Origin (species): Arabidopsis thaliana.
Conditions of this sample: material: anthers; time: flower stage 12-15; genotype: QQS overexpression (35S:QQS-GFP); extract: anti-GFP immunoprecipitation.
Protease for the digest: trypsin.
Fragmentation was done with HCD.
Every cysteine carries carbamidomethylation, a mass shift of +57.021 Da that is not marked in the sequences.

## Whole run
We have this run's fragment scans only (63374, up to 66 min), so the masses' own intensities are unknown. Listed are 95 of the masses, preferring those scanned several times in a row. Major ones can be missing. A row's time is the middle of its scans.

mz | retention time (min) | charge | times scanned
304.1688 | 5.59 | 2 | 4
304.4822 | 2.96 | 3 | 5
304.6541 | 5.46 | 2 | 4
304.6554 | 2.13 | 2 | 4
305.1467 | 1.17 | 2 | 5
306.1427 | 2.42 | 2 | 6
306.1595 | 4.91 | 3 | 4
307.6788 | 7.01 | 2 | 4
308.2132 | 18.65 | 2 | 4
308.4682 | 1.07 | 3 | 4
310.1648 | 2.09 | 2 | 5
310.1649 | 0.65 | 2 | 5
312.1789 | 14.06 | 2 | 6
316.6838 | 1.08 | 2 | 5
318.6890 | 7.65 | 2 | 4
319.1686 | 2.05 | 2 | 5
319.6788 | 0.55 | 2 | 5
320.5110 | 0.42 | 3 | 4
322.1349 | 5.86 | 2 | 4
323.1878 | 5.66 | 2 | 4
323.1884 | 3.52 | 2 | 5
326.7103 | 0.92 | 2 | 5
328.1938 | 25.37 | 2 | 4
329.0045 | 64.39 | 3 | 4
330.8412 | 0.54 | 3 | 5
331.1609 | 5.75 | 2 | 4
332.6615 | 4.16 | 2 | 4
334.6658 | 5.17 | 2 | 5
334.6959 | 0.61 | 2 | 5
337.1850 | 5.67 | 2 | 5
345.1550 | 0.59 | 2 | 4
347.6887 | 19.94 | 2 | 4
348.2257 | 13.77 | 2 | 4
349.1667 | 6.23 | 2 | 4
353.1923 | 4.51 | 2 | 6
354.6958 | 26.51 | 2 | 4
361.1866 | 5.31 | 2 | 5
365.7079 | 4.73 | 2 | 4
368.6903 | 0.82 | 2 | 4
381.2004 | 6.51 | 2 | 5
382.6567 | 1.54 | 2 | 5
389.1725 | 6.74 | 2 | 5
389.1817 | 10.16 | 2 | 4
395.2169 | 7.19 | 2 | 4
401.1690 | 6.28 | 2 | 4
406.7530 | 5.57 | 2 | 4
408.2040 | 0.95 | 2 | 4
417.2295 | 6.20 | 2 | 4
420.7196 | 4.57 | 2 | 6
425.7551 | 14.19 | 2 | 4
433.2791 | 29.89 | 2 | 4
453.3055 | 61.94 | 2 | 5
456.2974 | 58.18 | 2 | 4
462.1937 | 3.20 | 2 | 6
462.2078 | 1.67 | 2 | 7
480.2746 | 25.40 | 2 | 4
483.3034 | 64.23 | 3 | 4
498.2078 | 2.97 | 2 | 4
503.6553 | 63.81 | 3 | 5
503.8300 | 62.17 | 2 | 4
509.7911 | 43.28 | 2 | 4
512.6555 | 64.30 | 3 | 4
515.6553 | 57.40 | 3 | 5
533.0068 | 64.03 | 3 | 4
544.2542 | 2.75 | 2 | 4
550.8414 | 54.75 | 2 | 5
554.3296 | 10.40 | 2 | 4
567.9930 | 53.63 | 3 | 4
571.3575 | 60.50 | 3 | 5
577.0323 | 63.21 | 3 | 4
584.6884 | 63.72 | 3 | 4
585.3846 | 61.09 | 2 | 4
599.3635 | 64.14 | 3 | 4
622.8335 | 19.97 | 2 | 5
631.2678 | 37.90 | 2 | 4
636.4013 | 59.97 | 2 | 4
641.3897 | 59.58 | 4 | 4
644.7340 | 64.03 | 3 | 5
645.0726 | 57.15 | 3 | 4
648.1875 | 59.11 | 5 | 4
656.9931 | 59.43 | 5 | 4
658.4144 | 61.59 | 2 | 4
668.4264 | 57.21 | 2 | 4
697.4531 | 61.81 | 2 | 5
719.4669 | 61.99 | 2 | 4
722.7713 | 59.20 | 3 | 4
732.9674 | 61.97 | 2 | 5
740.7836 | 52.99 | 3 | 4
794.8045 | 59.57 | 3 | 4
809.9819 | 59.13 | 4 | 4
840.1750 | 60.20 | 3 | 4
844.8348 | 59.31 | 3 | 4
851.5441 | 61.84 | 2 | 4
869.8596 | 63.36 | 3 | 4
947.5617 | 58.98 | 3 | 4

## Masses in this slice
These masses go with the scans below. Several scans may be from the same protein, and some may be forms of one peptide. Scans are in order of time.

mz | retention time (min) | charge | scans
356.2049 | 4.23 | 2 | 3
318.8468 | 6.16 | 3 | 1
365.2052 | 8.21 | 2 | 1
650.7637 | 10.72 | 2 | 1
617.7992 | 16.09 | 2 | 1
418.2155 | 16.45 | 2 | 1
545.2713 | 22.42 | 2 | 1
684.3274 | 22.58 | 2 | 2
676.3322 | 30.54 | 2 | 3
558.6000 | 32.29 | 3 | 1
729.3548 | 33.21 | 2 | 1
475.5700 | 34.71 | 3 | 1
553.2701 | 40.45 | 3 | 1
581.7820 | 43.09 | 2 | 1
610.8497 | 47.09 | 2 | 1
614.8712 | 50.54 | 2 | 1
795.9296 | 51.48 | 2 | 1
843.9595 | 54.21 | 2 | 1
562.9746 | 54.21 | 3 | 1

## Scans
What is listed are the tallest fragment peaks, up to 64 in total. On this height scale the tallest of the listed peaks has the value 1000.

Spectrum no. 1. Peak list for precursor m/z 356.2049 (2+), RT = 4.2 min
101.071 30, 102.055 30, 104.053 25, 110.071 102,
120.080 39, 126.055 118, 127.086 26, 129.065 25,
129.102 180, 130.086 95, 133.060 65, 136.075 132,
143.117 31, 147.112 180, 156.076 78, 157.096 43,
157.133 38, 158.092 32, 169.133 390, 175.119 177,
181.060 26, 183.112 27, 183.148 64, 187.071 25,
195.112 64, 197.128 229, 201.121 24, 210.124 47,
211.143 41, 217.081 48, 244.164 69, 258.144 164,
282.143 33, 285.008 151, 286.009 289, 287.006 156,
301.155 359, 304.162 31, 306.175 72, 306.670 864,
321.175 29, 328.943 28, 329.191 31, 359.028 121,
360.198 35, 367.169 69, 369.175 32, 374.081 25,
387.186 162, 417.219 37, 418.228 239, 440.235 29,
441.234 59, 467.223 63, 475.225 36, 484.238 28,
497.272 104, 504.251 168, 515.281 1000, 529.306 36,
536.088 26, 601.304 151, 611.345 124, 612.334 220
Ranked matches:
  VPPPSSK (high, 98%)
Protein: Small ribosomal subunit protein eS25w (RPS25E, Q9T029) (or a close relative)
Assigned peaks:
| m/z | ion |
|---|---|
| 129.102 | y1-H2O |
| 130.086 | y1-NH3 |
| 147.112 | y1 |
| 169.133 | a2 |
| 195.112 | internal-PP |
| 197.128 | b2 |
| 258.144 | y5++ |
| 282.143 | internal-PPS |
| 306.670 | y6++ |
| 321.175 | y3 |
| 369.175 | internal-PPSS |
| 418.228 | y4 |
| 497.272 | y5-H2O |
| 515.281 | y5 |
| 612.334 | y6 |

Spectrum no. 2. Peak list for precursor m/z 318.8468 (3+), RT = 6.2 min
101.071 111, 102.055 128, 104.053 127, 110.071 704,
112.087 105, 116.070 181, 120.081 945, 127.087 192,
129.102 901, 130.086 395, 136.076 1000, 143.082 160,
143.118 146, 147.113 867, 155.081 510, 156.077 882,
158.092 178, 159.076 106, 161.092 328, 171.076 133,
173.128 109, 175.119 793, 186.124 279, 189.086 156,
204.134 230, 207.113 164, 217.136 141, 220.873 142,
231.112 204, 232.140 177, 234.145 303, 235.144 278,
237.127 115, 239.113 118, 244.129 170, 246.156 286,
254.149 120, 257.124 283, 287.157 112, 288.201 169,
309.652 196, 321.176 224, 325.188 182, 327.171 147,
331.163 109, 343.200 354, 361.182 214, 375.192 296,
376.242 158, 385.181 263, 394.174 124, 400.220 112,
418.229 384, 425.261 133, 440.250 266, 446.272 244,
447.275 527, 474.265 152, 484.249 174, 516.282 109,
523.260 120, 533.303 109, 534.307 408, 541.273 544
Against scan 1, the neutral mass is about 243.12 Da heavier. The peaks in common include scan 1's y1, y3 and y4. Moved by the same mass: that scan's b2 to 440.250 (b4 here).
Ranked matches:
  DKVPPPSSK (high, 99%)
Protein: Small ribosomal subunit protein eS25w (RPS25E, Q9T029) (or a close relative)
Assigned peaks:
| m/z | ion |
|---|---|
| 129.102 | y1-H2O |
| 130.086 | y1-NH3 |
| 147.113 | y1 |
| 161.092 | y3++ |
| 234.145 | y2 |
| 244.129 | b2 |
| 321.176 | y3 |
| 325.188 | b3-H2O |
| 343.200 | b3 |
| 400.220 | y4-H2O |
| 418.229 | y4 |
| 440.250 | b4 |

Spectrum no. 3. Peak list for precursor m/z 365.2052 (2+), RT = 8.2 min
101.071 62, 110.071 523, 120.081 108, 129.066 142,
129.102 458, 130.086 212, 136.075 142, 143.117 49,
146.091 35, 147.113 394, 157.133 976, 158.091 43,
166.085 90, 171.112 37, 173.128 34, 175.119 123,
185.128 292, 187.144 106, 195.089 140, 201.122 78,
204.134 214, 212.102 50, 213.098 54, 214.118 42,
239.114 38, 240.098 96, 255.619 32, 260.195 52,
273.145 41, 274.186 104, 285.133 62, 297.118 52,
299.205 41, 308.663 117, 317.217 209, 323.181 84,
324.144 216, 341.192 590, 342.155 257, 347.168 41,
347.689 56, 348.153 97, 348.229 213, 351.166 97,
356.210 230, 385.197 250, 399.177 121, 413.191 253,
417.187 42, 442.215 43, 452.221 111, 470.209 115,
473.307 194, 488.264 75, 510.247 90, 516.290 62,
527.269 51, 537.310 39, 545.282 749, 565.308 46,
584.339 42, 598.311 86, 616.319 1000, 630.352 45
Ranked matches:
  LAGFHGK (high, 99%)
Protein: Myrosinase-binding protein 1 (MBP1, O65187) (or a close relative)
Assigned peaks:
| m/z | ion |
|---|---|
| 101.071 | internal-AG-CO |
| 110.071 | immonium H |
| 120.081 | immonium F |
| 129.066 | internal-AG |
| 129.102 | y1-H2O |
| 130.086 | y1-NH3 |
| 147.113 | y1 |
| 157.133 | a2 |
| 185.128 | b2 |
| 195.089 | internal-HG |
| 204.134 | y2 |
| 273.145 | y5++ |
| 285.133 | internal-FH |
| 308.663 | y6++ |
| 323.181 | y3-H2O |
| 341.192 | y3 |
| 342.155 | internal-GFH |
| 399.177 | internal-GFHG |
| 413.191 | internal-AGFH |
| 488.264 | y4 |
| 545.282 | y5 |
| 616.319 | y6 |

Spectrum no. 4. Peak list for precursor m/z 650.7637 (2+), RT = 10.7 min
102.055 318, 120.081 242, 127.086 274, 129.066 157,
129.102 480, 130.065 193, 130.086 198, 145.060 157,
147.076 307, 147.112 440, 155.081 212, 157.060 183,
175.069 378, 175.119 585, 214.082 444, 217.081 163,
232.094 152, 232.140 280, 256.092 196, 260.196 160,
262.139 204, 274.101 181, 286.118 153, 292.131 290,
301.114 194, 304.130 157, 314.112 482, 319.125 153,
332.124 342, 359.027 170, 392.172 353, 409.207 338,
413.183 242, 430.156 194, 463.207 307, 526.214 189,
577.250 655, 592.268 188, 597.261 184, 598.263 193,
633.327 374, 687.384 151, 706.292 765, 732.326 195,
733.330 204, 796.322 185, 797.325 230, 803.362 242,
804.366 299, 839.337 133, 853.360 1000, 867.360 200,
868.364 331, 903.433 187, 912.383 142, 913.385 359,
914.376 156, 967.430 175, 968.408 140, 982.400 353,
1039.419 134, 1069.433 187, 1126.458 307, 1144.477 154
Ranked matches:
  SSGSEFENACGR (high, 99%)
Protein: Glutamate--tRNA ligase, cytoplasmic (At5g26710, O82462)
Assigned peaks:
| m/z | ion |
|---|---|
| 102.055 | immonium E |
| 120.081 | immonium F |
| 145.060 | internal-SG |
| 147.076 | a2 |
| 157.060 | b2-H2O |
| 175.069 | b2 |
| 175.119 | y1 |
| 214.082 | b3-H2O |
| 217.081 | internal-SE |
| 232.094 | b3 |
| 232.140 | y2 |
| 256.092 | internal-GSE-H2O |
| 274.101 | internal-GSE |
| 301.114 | b4-H2O |
| 319.125 | b4 |
| 392.172 | y3 |
| 430.156 | b5-H2O |
| 463.207 | y4 |
| 526.214 | y9-H2O++ |
| 577.250 | y5 |
| 706.292 | y6 |
| 853.360 | y7 |
| 982.400 | y8 |
| 1069.433 | y9 |
| 1126.458 | y10 |

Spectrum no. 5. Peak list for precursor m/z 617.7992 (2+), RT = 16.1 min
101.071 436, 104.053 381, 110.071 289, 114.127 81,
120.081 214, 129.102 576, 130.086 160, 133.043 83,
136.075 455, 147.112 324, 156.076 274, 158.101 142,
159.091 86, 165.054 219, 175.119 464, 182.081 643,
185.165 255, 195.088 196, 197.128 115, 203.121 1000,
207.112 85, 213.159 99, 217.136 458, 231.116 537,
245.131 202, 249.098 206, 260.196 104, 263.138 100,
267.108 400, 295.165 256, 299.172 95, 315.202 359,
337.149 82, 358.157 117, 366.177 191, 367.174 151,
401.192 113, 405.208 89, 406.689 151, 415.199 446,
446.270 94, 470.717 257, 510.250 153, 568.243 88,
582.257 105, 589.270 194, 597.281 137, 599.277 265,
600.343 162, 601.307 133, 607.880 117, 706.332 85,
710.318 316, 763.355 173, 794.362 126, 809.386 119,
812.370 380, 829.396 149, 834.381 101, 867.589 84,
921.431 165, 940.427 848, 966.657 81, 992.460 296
Ranked matches:
  MVAAHSSQQIY (high, 99%)
Protein: Small ribosomal subunit protein eS25w (RPS25E, Q9T029)
Assigned peaks:
| m/z | ion |
|---|---|
| 101.071 | immonium Q |
| 104.053 | immonium M |
| 110.071 | immonium H |
| 136.075 | immonium Y |
| 182.081 | y1 |
| 203.121 | a2 |
| 231.116 | b2 |
| 295.165 | y2 |
| 367.174 | internal-AAHS |
| 406.689 | b8++ |
| 470.717 | b9++ |
| 510.250 | b5 |
| 597.281 | b6 |
| 794.362 | b8-H2O |
| 812.370 | b8 |
| 940.427 | b9 |

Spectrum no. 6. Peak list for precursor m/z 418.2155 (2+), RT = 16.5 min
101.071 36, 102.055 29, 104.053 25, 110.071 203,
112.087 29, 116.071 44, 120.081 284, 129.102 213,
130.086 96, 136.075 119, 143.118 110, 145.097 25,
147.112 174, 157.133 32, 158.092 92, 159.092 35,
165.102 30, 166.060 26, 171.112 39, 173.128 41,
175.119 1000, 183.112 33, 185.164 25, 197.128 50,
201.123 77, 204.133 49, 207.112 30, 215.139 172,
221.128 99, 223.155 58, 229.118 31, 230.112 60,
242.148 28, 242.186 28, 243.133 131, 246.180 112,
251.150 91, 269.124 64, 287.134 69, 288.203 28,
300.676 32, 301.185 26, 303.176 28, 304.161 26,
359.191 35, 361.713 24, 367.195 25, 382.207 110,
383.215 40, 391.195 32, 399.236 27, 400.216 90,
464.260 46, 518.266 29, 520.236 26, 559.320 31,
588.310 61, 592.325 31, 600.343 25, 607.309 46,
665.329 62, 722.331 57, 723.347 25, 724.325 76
Ranked matches:
  LDMTEVK (very low, 30%)
  other (medium, 70%)
Protein: Probable RNA helicase SDE3 (SDE3, Q8GYD9), if the peptide is right
Assigned peaks:
| m/z | ion |
|---|---|
| 102.055 | immonium E |
| 104.053 | immonium M |
| 129.102 | y1-H2O |
| 130.086 | y1-NH3 |
| 147.112 | y1 |
| 201.123 | a2 |
| 229.118 | b2 |
| 246.180 | y2 |
| 304.161 | y5++ |
| 607.309 | y5 |
| 722.331 | y6 |

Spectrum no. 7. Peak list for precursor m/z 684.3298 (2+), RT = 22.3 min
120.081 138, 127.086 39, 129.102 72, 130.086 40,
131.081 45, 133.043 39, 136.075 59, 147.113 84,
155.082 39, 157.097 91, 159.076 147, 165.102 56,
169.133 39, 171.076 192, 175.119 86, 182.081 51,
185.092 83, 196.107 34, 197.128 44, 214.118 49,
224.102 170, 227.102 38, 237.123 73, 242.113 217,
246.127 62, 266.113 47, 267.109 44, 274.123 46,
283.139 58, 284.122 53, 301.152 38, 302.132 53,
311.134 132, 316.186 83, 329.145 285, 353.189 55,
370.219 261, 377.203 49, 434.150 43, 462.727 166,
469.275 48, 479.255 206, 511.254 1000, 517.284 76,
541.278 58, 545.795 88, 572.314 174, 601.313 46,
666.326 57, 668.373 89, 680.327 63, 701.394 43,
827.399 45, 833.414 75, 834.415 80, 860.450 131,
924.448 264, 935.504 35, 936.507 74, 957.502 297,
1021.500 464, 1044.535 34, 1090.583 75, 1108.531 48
Ranked matches:
  GTTSPPFGM(+15.99)VTEK (high, 99%)
Protein: Myrosinase-binding protein 1 (MBP1, O65187)
Assigned peaks:
| m/z | ion |
|---|---|
| 120.081 | immonium F |
| 129.102 | y1-H2O |
| 130.086 | y1-NH3 |
| 131.081 | a2 |
| 147.113 | y1 |
| 157.097 | internal-SP-CO |
| 159.076 | b2 |
| 185.092 | internal-SP |
| 242.113 | b3-H2O |
| 329.145 | b4-H2O |
| 377.203 | y3 |
| 462.727 | y8++ |
| 479.255 | y9-CH4SO++ |
| 511.254 | y9++ |
| 680.327 | y6 |
| 827.399 | y7 |
| 860.450 | y8-CH4SO |
| 924.448 | y8 |
| 957.502 | y9-CH4SO |
| 1021.500 | y9 |
| 1044.535 | y10-CH4SO |
| 1108.531 | y10 |

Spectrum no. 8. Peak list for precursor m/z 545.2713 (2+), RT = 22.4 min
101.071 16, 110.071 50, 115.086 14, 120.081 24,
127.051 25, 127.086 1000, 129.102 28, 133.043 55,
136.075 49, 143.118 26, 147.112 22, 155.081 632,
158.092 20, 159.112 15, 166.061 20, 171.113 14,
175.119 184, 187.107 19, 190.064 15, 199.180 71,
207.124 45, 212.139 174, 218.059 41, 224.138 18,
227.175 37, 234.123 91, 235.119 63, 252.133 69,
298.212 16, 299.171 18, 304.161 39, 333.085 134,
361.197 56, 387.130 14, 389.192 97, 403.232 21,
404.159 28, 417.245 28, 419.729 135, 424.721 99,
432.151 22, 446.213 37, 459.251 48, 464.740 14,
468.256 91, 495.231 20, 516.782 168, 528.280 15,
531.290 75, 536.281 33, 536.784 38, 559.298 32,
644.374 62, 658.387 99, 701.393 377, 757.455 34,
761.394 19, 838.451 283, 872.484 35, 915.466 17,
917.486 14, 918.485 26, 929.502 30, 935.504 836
Ranked matches:
  CGDVIQLER (fairly high, 90%)
Protein: Glutamate--tRNA ligase, cytoplasmic (At5g26710, O82462)
Assigned peaks:
| m/z | ion |
|---|---|
| 101.071 | immonium Q |
| 133.043 | a1 |
| 158.092 | y1-NH3 |
| 175.119 | y1 |
| 190.064 | a2 |
| 218.059 | b2 |
| 304.161 | y2 |
| 333.085 | b3 |
| 404.159 | a4 |
| 417.245 | y3 |
| 432.151 | b4 |
| 528.280 | y4-NH3 |
| 658.387 | y5 |
| 757.455 | y6 |
| 872.484 | y7 |
| 929.502 | y8 |

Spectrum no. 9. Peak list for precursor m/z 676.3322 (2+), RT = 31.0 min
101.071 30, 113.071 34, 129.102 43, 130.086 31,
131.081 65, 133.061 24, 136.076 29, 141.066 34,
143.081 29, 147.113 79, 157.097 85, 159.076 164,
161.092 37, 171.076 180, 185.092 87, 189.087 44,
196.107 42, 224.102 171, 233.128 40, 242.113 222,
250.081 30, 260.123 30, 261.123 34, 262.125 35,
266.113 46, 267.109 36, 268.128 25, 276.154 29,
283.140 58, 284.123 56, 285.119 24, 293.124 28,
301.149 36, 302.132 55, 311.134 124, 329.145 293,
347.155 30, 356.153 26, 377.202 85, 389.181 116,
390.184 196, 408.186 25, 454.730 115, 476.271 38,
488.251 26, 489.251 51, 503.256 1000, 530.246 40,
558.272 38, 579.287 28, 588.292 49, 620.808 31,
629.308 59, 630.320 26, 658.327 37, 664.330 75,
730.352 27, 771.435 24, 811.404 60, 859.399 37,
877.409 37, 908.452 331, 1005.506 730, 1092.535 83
Compared with scan 7, this peptide measures about 16.00 Da lighter. Shared peaks include that scan's b2, y1 and y3. Moved by the same mass, divided by the ion's charge: that scan's y6 to 664.330, y7 to 811.404, y8 to 908.452, y8++ to 454.730, y9 to 1005.506.
Ranked matches:
  GTTSPPFGMVTEK (high, 99%)
Protein: Myrosinase-binding protein 1 (MBP1, O65187)
Assigned peaks:
| m/z | ion |
|---|---|
| 129.102 | y1-H2O |
| 130.086 | y1-NH3 |
| 131.081 | a2 |
| 141.066 | b2-H2O |
| 147.113 | y1 |
| 157.097 | internal-SP-CO |
| 159.076 | b2 |
| 161.092 | internal-TS-CO |
| 171.076 | internal-TS-H2O |
| 185.092 | internal-SP |
| 189.087 | internal-TS |
| 242.113 | b3-H2O |
| 260.123 | b3 |
| 276.154 | y2 |
| 329.145 | b4-H2O |
| 347.155 | b4 |
| 377.202 | y3 |
| 389.181 | internal-GMVT |
| 454.730 | y8++ |
| 476.271 | y4 |
| 503.256 | y9++ |
| 588.292 | y11-H2O++ |
| 629.308 | internal-PPFGMV |
| 664.330 | y6 |
| 811.404 | y7 |
| 908.452 | y8 |
| 1005.506 | y9 |
| 1092.535 | y10 |

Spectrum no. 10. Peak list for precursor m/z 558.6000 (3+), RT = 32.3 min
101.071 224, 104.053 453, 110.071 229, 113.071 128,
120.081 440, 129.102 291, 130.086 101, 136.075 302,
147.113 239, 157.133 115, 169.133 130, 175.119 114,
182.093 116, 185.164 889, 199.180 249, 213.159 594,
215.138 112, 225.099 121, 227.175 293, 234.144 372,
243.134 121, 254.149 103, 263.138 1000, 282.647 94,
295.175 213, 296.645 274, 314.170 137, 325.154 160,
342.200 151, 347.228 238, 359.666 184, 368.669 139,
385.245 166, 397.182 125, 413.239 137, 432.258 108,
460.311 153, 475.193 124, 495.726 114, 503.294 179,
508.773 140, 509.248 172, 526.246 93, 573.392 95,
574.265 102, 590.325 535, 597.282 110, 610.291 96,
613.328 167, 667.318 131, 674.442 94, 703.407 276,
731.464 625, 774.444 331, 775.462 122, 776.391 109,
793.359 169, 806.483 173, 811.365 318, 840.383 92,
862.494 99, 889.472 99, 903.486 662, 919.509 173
Ranked matches:
  VNNM(+15.99)VLFDQATYDK (fairly high, 90%)
Protein: Small ribosomal subunit protein eS25w (RPS25E, Q9T029) (or a close relative)
Assigned peaks:
| m/z | ion |
|---|---|
| 101.071 | immonium Q |
| 104.053 | immonium M |
| 120.081 | immonium F |
| 129.102 | y1-H2O |
| 130.086 | y1-NH3 |
| 136.075 | immonium Y |
| 147.113 | y1 |
| 475.193 | b4 |
| 526.246 | y4 |
| 574.265 | b5 |
| 597.282 | y5 |
| 840.383 | y7 |
Likely interfering peptide: VLEALSASGLR, 2+, precursor 558.33. Ions: y1 175.119, b2 213.159, b3 342.200, b4 413.239, y4 432.258, y5 503.294, y6 590.325, y7 703.407, y8 774.444, y9 903.486

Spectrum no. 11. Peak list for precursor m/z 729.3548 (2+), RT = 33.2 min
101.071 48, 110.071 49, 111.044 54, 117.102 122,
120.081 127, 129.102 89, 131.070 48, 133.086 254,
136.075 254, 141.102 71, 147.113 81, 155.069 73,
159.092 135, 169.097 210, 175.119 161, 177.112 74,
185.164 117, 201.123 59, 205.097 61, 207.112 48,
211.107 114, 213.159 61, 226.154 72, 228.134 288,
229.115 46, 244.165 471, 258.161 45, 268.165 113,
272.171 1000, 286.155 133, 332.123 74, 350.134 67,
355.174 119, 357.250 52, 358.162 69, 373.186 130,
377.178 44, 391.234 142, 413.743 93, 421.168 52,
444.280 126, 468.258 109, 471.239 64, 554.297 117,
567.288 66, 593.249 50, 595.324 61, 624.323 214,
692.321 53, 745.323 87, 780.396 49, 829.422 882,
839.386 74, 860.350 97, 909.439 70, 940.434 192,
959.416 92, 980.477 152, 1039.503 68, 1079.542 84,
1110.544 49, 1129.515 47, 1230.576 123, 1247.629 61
Ranked matches:
  VQTGLVDGWDDPR (high, 99%)
Protein: Glutamate--tRNA ligase, cytoplasmic (At5g26710, O82462)
Assigned peaks:
| m/z | ion |
|---|---|
| 101.071 | immonium Q |
| 159.092 | immonium W |
| 175.119 | y1 |
| 211.107 | b2-NH3 |
| 228.134 | b2 |
| 272.171 | y2 |
| 745.323 | y6 |
| 860.350 | y7 |
| 959.416 | y8 |
| 1129.515 | y10 |
| 1230.576 | y11 |

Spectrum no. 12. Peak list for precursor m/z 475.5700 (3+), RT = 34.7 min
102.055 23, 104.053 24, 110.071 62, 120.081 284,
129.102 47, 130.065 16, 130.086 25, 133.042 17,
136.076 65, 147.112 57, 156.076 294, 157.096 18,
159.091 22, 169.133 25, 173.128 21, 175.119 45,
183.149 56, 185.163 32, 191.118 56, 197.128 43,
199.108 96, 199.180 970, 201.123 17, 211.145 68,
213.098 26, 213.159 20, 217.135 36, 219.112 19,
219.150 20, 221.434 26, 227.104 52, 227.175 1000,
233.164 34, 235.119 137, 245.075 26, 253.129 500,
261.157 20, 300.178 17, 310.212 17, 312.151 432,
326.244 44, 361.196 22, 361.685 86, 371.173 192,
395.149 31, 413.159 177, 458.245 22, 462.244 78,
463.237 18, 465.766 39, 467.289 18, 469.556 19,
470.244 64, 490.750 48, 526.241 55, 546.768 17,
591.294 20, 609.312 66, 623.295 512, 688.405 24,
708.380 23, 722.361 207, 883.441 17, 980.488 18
Ranked matches:
  FAPEPSGYLHIGH (medium, 65%)
  other (very low, 35%)
Protein: Glutamate--tRNA ligase, cytoplasmic (At5g26710, O82462), if the peptide is right
Assigned peaks:
| m/z | ion |
|---|---|
| 102.055 | immonium E |
| 110.071 | immonium H |
| 120.081 | immonium F |
| 136.076 | immonium Y |
| 156.076 | y1 |
| 191.118 | a2 |
| 213.098 | y2 |
| 219.112 | b2 |
| 463.237 | y4 |
| 490.750 | y9++ |
| 883.441 | y8 |
| 980.488 | y9 |

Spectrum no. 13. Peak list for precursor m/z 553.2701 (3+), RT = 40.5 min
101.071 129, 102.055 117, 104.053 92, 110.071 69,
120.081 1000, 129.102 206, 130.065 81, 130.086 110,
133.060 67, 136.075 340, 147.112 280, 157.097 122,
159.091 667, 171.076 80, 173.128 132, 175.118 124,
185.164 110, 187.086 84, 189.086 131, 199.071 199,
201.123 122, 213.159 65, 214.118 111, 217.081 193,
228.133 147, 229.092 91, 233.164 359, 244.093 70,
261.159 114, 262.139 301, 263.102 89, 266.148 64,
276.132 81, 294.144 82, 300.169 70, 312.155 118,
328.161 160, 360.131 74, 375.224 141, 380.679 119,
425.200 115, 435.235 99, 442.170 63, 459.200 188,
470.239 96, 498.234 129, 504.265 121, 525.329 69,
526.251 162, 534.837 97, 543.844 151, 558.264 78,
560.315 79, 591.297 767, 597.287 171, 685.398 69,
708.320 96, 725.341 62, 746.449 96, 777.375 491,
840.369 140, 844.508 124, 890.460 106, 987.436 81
Against scan 10, the neutral mass is about 15.99 Da lighter. Recurring here: that scan's y1, y4, y5 and y7. Moved by the same mass: that scan's b4 to 459.200, b5 to 558.264.
Ranked matches:
  VNNMVLFDQATYDK (high, 99%)
Protein: Small ribosomal subunit protein eS25w (RPS25E, Q9T029) (or a close relative)
Assigned peaks:
| m/z | ion |
|---|---|
| 101.071 | immonium Q |
| 104.053 | immonium M |
| 120.081 | immonium F |
| 129.102 | y1-H2O |
| 130.086 | y1-NH3 |
| 136.075 | immonium Y |
| 147.112 | y1 |
| 185.164 | internal-VL-CO |
| 213.159 | internal-VL |
| 214.118 | b2 |
| 229.092 | internal-NN |
| 233.164 | internal-LF-CO |
| 244.093 | internal-DQ |
| 261.159 | internal-LF |
| 262.139 | y2 |
| 263.102 | internal-FD |
| 300.169 | a3 |
| 328.161 | b3 |
| 360.131 | internal-NNM |
| 425.200 | y3 |
| 442.170 | b4-NH3 |
| 459.200 | b4 |
| 526.251 | y4 |
| 558.264 | b5 |
| 591.297 | y10-H2O++ |
| 597.287 | y5 |
| 708.320 | y6-NH3 |
| 725.341 | y6 |
| 840.369 | y7 |
| 987.436 | y8 |
Likely interfering peptide: ESLWSELDK, 2+, precursor 553.77. Ions: b2 217.081, y3 375.224, y4 504.265, y6 777.375, y7 890.460

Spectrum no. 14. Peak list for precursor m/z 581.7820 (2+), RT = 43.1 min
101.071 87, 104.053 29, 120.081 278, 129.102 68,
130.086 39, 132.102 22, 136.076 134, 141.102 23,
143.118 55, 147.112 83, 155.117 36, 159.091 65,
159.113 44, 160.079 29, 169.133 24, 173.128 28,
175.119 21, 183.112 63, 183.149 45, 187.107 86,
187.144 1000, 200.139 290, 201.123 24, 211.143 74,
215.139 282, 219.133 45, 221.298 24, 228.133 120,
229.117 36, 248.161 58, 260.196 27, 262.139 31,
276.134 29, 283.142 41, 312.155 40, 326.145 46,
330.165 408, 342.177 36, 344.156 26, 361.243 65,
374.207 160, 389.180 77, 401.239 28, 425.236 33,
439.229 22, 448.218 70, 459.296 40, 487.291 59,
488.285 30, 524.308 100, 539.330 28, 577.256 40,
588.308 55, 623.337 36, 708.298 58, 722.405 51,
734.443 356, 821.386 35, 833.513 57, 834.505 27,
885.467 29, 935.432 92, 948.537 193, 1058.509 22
Ranked matches:
  NLNLMEWDK (high, 99%)
Protein: Glutamate--tRNA ligase, cytoplasmic (At5g26710, O82462)
Assigned peaks:
| m/z | ion |
|---|---|
| 104.053 | immonium M |
| 129.102 | y1-H2O |
| 130.086 | y1-NH3 |
| 147.112 | y1 |
| 159.091 | immonium W |
| 200.139 | a2 |
| 228.133 | b2 |
| 262.139 | y2 |
| 342.177 | b3 |
| 448.218 | y3 |
| 577.256 | y4 |
| 708.298 | y5 |
| 821.386 | y6 |
| 935.432 | y7 |
Likely interfering peptide: TLDVPIYITK, 2+, precursor 581.84. Ions: b2 215.139, y2 248.161, b3 330.165, y3 361.243, y4 524.308, y6 734.443, y7 833.513, y8 948.537

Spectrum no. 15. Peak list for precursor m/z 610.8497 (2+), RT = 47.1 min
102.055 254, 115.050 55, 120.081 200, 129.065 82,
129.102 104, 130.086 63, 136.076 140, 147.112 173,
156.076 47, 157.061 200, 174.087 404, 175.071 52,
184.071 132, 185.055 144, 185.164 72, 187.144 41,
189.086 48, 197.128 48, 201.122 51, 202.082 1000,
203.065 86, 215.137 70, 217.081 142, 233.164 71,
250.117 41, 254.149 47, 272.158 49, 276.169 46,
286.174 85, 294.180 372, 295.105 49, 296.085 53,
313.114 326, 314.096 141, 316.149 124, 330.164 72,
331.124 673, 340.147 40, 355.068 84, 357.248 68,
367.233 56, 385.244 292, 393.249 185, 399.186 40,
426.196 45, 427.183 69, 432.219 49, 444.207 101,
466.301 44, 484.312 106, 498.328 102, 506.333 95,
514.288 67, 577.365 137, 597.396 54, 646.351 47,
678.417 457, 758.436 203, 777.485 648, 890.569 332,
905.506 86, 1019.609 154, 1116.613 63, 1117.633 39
Ranked matches:
  NSEIVTALVFK (high, 99%)
Protein: Myrosinase-binding protein 1 (MBP1, O65187)
Assigned peaks:
| m/z | ion |
|---|---|
| 102.055 | immonium E |
| 120.081 | immonium F |
| 129.102 | y1-H2O |
| 130.086 | y1-NH3 |
| 147.112 | y1 |
| 174.087 | a2 |
| 184.071 | b2-H2O |
| 185.055 | b2-NH3 |
| 189.086 | internal-SE-CO |
| 201.122 | internal-VT |
| 202.082 | b2 |
| 217.081 | internal-SE |
| 254.149 | internal-VTA-H2O |
| 272.158 | internal-VTA |
| 276.169 | y2-H2O |
| 286.174 | internal-TAL |
| 294.180 | y2 |
| 313.114 | b3-H2O |
| 314.096 | b3-NH3 |
| 330.164 | internal-SEI |
| 331.124 | b3 |
| 385.244 | internal-IVTA |
| 393.249 | y3 |
| 426.196 | b4-H2O |
| 427.183 | b4-NH3 |
| 444.207 | b4 |
| 506.333 | y4 |
| 577.365 | y5 |
| 678.417 | y6 |
| 777.485 | y7 |
| 890.569 | y8 |
| 1019.609 | y9 |

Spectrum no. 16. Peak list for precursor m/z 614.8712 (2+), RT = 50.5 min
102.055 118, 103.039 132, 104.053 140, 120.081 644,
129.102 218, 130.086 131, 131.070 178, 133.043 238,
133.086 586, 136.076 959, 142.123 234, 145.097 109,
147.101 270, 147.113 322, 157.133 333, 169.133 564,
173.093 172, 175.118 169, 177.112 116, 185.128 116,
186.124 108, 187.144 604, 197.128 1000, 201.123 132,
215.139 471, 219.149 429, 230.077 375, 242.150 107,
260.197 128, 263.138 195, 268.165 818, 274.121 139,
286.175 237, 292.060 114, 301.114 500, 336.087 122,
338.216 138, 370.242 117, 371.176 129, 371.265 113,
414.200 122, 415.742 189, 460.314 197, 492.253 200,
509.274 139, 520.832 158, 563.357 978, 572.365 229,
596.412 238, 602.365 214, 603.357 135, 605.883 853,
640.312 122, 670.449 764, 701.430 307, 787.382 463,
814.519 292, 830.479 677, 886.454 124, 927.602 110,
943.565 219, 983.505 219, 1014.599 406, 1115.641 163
Ranked matches:
  ITAICPISLLK (high, 99%)
Protein: Proline dehydrogenase 1, mitochondrial (POX1, P92983)
Assigned peaks:
| m/z | ion |
|---|---|
| 129.102 | y1-H2O |
| 130.086 | y1-NH3 |
| 133.043 | immonium C(cam) |
| 147.113 | y1 |
| 187.144 | a2 |
| 197.128 | b2-H2O |
| 215.139 | b2 |
| 260.197 | y2 |
| 268.165 | b3-H2O |
| 286.175 | b3 |
| 371.176 | internal-ICP |
| 415.742 | y7++ |
| 460.314 | y4 |
| 670.449 | y6 |
| 830.479 | y7 |
| 943.565 | y8 |
| 1014.599 | y9 |
| 1115.641 | y10 |

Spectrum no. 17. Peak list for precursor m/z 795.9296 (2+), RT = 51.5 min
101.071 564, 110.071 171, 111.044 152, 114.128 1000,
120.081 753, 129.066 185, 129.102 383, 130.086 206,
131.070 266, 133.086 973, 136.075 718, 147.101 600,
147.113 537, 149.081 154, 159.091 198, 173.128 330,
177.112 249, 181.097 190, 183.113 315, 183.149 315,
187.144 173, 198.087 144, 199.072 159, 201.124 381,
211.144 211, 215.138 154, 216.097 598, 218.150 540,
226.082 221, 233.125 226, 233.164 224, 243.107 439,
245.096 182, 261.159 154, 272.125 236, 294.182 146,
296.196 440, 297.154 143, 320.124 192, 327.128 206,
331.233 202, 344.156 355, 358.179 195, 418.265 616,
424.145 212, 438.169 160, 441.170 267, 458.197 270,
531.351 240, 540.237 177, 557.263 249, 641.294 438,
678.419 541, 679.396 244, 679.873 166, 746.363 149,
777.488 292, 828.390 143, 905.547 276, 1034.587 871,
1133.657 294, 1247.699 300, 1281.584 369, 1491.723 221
Ranked matches:
  TNQNVEQVFLSIAK (high, 99%)
Protein: Ras-related protein RABE1e (RABE1E, Q9SF91)
Assigned peaks:
| m/z | ion |
|---|---|
| 101.071 | immonium Q |
| 120.081 | immonium F |
| 129.102 | y1-H2O |
| 130.086 | y1-NH3 |
| 147.113 | y1 |
| 198.087 | b2-H2O |
| 199.072 | b2-NH3 |
| 201.124 | y2-NH3 |
| 216.097 | b2 |
| 218.150 | y2 |
| 233.164 | internal-FL-CO |
| 243.107 | internal-NQ |
| 261.159 | internal-FL |
| 327.128 | b3-NH3 |
| 331.233 | y3 |
| 344.156 | b3 |
| 418.265 | y4 |
| 441.170 | b4-NH3 |
| 458.197 | b4 |
| 531.351 | y5 |
| 540.237 | b5-NH3 |
| 557.263 | b5 |
| 678.419 | y6 |
| 679.873 | y12-NH3++ |
| 777.488 | y7 |
| 905.547 | y8 |
| 1034.587 | y9 |
| 1133.657 | y10 |
| 1247.699 | y11 |

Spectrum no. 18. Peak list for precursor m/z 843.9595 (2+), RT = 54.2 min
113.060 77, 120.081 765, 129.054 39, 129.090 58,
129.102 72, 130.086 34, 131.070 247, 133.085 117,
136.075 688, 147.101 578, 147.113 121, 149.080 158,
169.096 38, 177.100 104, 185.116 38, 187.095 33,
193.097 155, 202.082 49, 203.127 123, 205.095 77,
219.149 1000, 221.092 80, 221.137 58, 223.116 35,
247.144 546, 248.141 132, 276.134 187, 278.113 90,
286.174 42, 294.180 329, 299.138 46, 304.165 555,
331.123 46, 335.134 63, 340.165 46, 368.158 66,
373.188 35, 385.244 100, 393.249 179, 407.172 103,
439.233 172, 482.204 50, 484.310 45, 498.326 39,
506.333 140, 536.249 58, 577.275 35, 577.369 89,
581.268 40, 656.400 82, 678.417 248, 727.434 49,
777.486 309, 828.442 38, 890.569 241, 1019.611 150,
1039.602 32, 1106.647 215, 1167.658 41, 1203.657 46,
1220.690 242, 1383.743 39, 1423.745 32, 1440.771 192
Against scan 15, the neutral mass is about 466.22 Da heavier. The peaks in common include scan 15's y2, y3, y4, y5, y6, y7, y8 and y9.
Ranked matches:
  VFGYNSEIVTALVFK (high, 99%)
Protein: Myrosinase-binding protein 1 (MBP1, O65187)
Assigned peaks:
| m/z | ion |
|---|---|
| 120.081 | immonium F |
| 129.102 | y1-H2O |
| 130.086 | y1-NH3 |
| 136.075 | immonium Y |
| 147.113 | y1 |
| 177.100 | internal-FG-CO |
| 193.097 | internal-GY-CO |
| 202.082 | internal-NS |
| 205.095 | internal-FG |
| 219.149 | a2 |
| 221.092 | internal-GY |
| 247.144 | b2 |
| 278.113 | internal-YN |
| 286.174 | internal-TAL |
| 294.180 | y2 |
| 304.165 | b3 |
| 331.123 | internal-NSE |
| 335.134 | internal-GYN |
| 368.158 | internal-FGY |
| 385.244 | internal-IVTA |
| 393.249 | y3 |
| 482.204 | internal-FGYN |
| 506.333 | y4 |
| 577.369 | y5 |
| 581.268 | b5 |
| 678.417 | y6 |
| 777.486 | y7 |
| 890.569 | y8 |
| 1019.611 | y9 |
| 1106.647 | y10 |
| 1203.657 | y11-NH3 |
| 1220.690 | y11 |
| 1383.743 | y12 |
| 1423.745 | y13-NH3 |
| 1440.771 | y13 |

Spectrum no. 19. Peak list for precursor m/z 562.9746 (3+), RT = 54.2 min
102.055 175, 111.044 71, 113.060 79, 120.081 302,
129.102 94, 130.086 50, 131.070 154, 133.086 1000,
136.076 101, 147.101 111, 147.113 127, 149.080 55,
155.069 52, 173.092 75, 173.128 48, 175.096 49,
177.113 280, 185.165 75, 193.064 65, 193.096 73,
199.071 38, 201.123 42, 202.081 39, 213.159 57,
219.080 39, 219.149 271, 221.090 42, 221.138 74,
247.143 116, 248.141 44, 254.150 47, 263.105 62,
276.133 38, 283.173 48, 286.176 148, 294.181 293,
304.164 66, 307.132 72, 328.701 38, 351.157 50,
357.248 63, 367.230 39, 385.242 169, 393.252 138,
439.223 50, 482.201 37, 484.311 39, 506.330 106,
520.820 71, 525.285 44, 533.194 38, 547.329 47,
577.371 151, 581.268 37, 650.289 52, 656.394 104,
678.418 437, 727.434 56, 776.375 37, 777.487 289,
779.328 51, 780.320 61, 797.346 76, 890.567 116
Same neutral mass as scan 18, at another charge and at about the same time. Shared peaks include scan 18's y1, y2, y3, y4, y5, y6, y7 and y8.
Ranked matches:
  VFGYNSEIVTALVFK (high, 99%)
Protein: Myrosinase-binding protein 1 (MBP1, O65187)
Assigned peaks:
| m/z | ion |
|---|---|
| 102.055 | immonium E |
| 120.081 | immonium F |
| 129.102 | y1-H2O |
| 130.086 | y1-NH3 |
| 136.076 | immonium Y |
| 147.113 | y1 |
| 173.092 | internal-TA |
| 173.128 | internal-VT-CO |
| 185.165 | internal-IV-CO |
| 193.096 | internal-GY-CO |
| 201.123 | internal-VT |
| 202.081 | internal-NS |
| 213.159 | internal-IV |
| 219.149 | a2 |
| 221.090 | internal-GY |
| 247.143 | b2 |
| 286.176 | internal-TAL |
| 294.181 | y2 |
| 304.164 | b3 |
| 385.242 | internal-IVTA |
| 393.252 | y3 |
| 482.201 | internal-FGYN |
| 506.330 | y4 |
| 577.371 | y5 |
| 581.268 | b5 |
| 650.289 | b6-H2O |
| 678.418 | y6 |
| 777.487 | y7 |
| 779.328 | b7-H2O |
| 780.320 | b7-NH3 |
| 797.346 | b7 |
| 890.567 | y8 |

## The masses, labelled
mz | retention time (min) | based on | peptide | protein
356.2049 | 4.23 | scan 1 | VPPPSSK | RPS25E (or a close relative)
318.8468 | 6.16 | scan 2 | DKVPPPSSK | RPS25E (or a close relative)
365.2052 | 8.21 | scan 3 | LAGFHGK | MBP1 (or a close relative)
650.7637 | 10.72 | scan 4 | SSGSEFENACGR | At5g26710
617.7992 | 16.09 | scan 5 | MVAAHSSQQIY | RPS25E
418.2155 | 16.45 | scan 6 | LDMTEVK (only a guess) | SDE3, if the peptide is right
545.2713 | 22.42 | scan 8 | CGDVIQLER | At5g26710
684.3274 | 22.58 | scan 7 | GTTSPPFGM(+15.99)VTEK | MBP1
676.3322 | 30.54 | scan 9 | GTTSPPFGMVTEK | MBP1
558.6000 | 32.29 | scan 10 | VNNM(+15.99)VLFDQATYDK | RPS25E (or a close relative)
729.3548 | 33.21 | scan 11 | VQTGLVDGWDDPR | At5g26710
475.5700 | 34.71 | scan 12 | FAPEPSGYLHIGH (uncertain) | At5g26710, if the peptide is right
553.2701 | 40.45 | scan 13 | VNNMVLFDQATYDK | RPS25E (or a close relative)
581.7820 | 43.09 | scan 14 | NLNLMEWDK | At5g26710
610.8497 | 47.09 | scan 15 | NSEIVTALVFK | MBP1
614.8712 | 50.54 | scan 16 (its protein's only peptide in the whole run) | ITAICPISLLK | POX1 (rests on one peptide)
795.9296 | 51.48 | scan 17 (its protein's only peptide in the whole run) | TNQNVEQVFLSIAK | RABE1E (rests on one peptide)
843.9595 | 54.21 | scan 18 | VFGYNSEIVTALVFK | MBP1
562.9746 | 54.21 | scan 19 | VFGYNSEIVTALVFK | MBP1

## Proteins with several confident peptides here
- Scans 1, 2, 5, 10 and 13: 4 peptides of Small ribosomal subunit protein eS25w (RPS25E, Q9T029). These scans cover residues 6-14, 37-50 and 92-102 of its 108 residues. 3 of the peptides could also come from a close relative.
- Scans 3, 7, 9, 15, 18 and 19: 4 peptides of Myrosinase-binding protein 1 (MBP1, O65187). These scans cover residues 238-252, 256-268 and 280-286 of its 462 residues. 1 of the peptides could also come from a close relative.
- Scans 4, 8, 11 and 14: 4 peptides of Glutamate--tRNA ligase, cytoplasmic (At5g26710, O82462). These scans cover residues 92-103, 458-470, 499-507 and 682-690 of its 719 residues. Scan 12 may belong here too.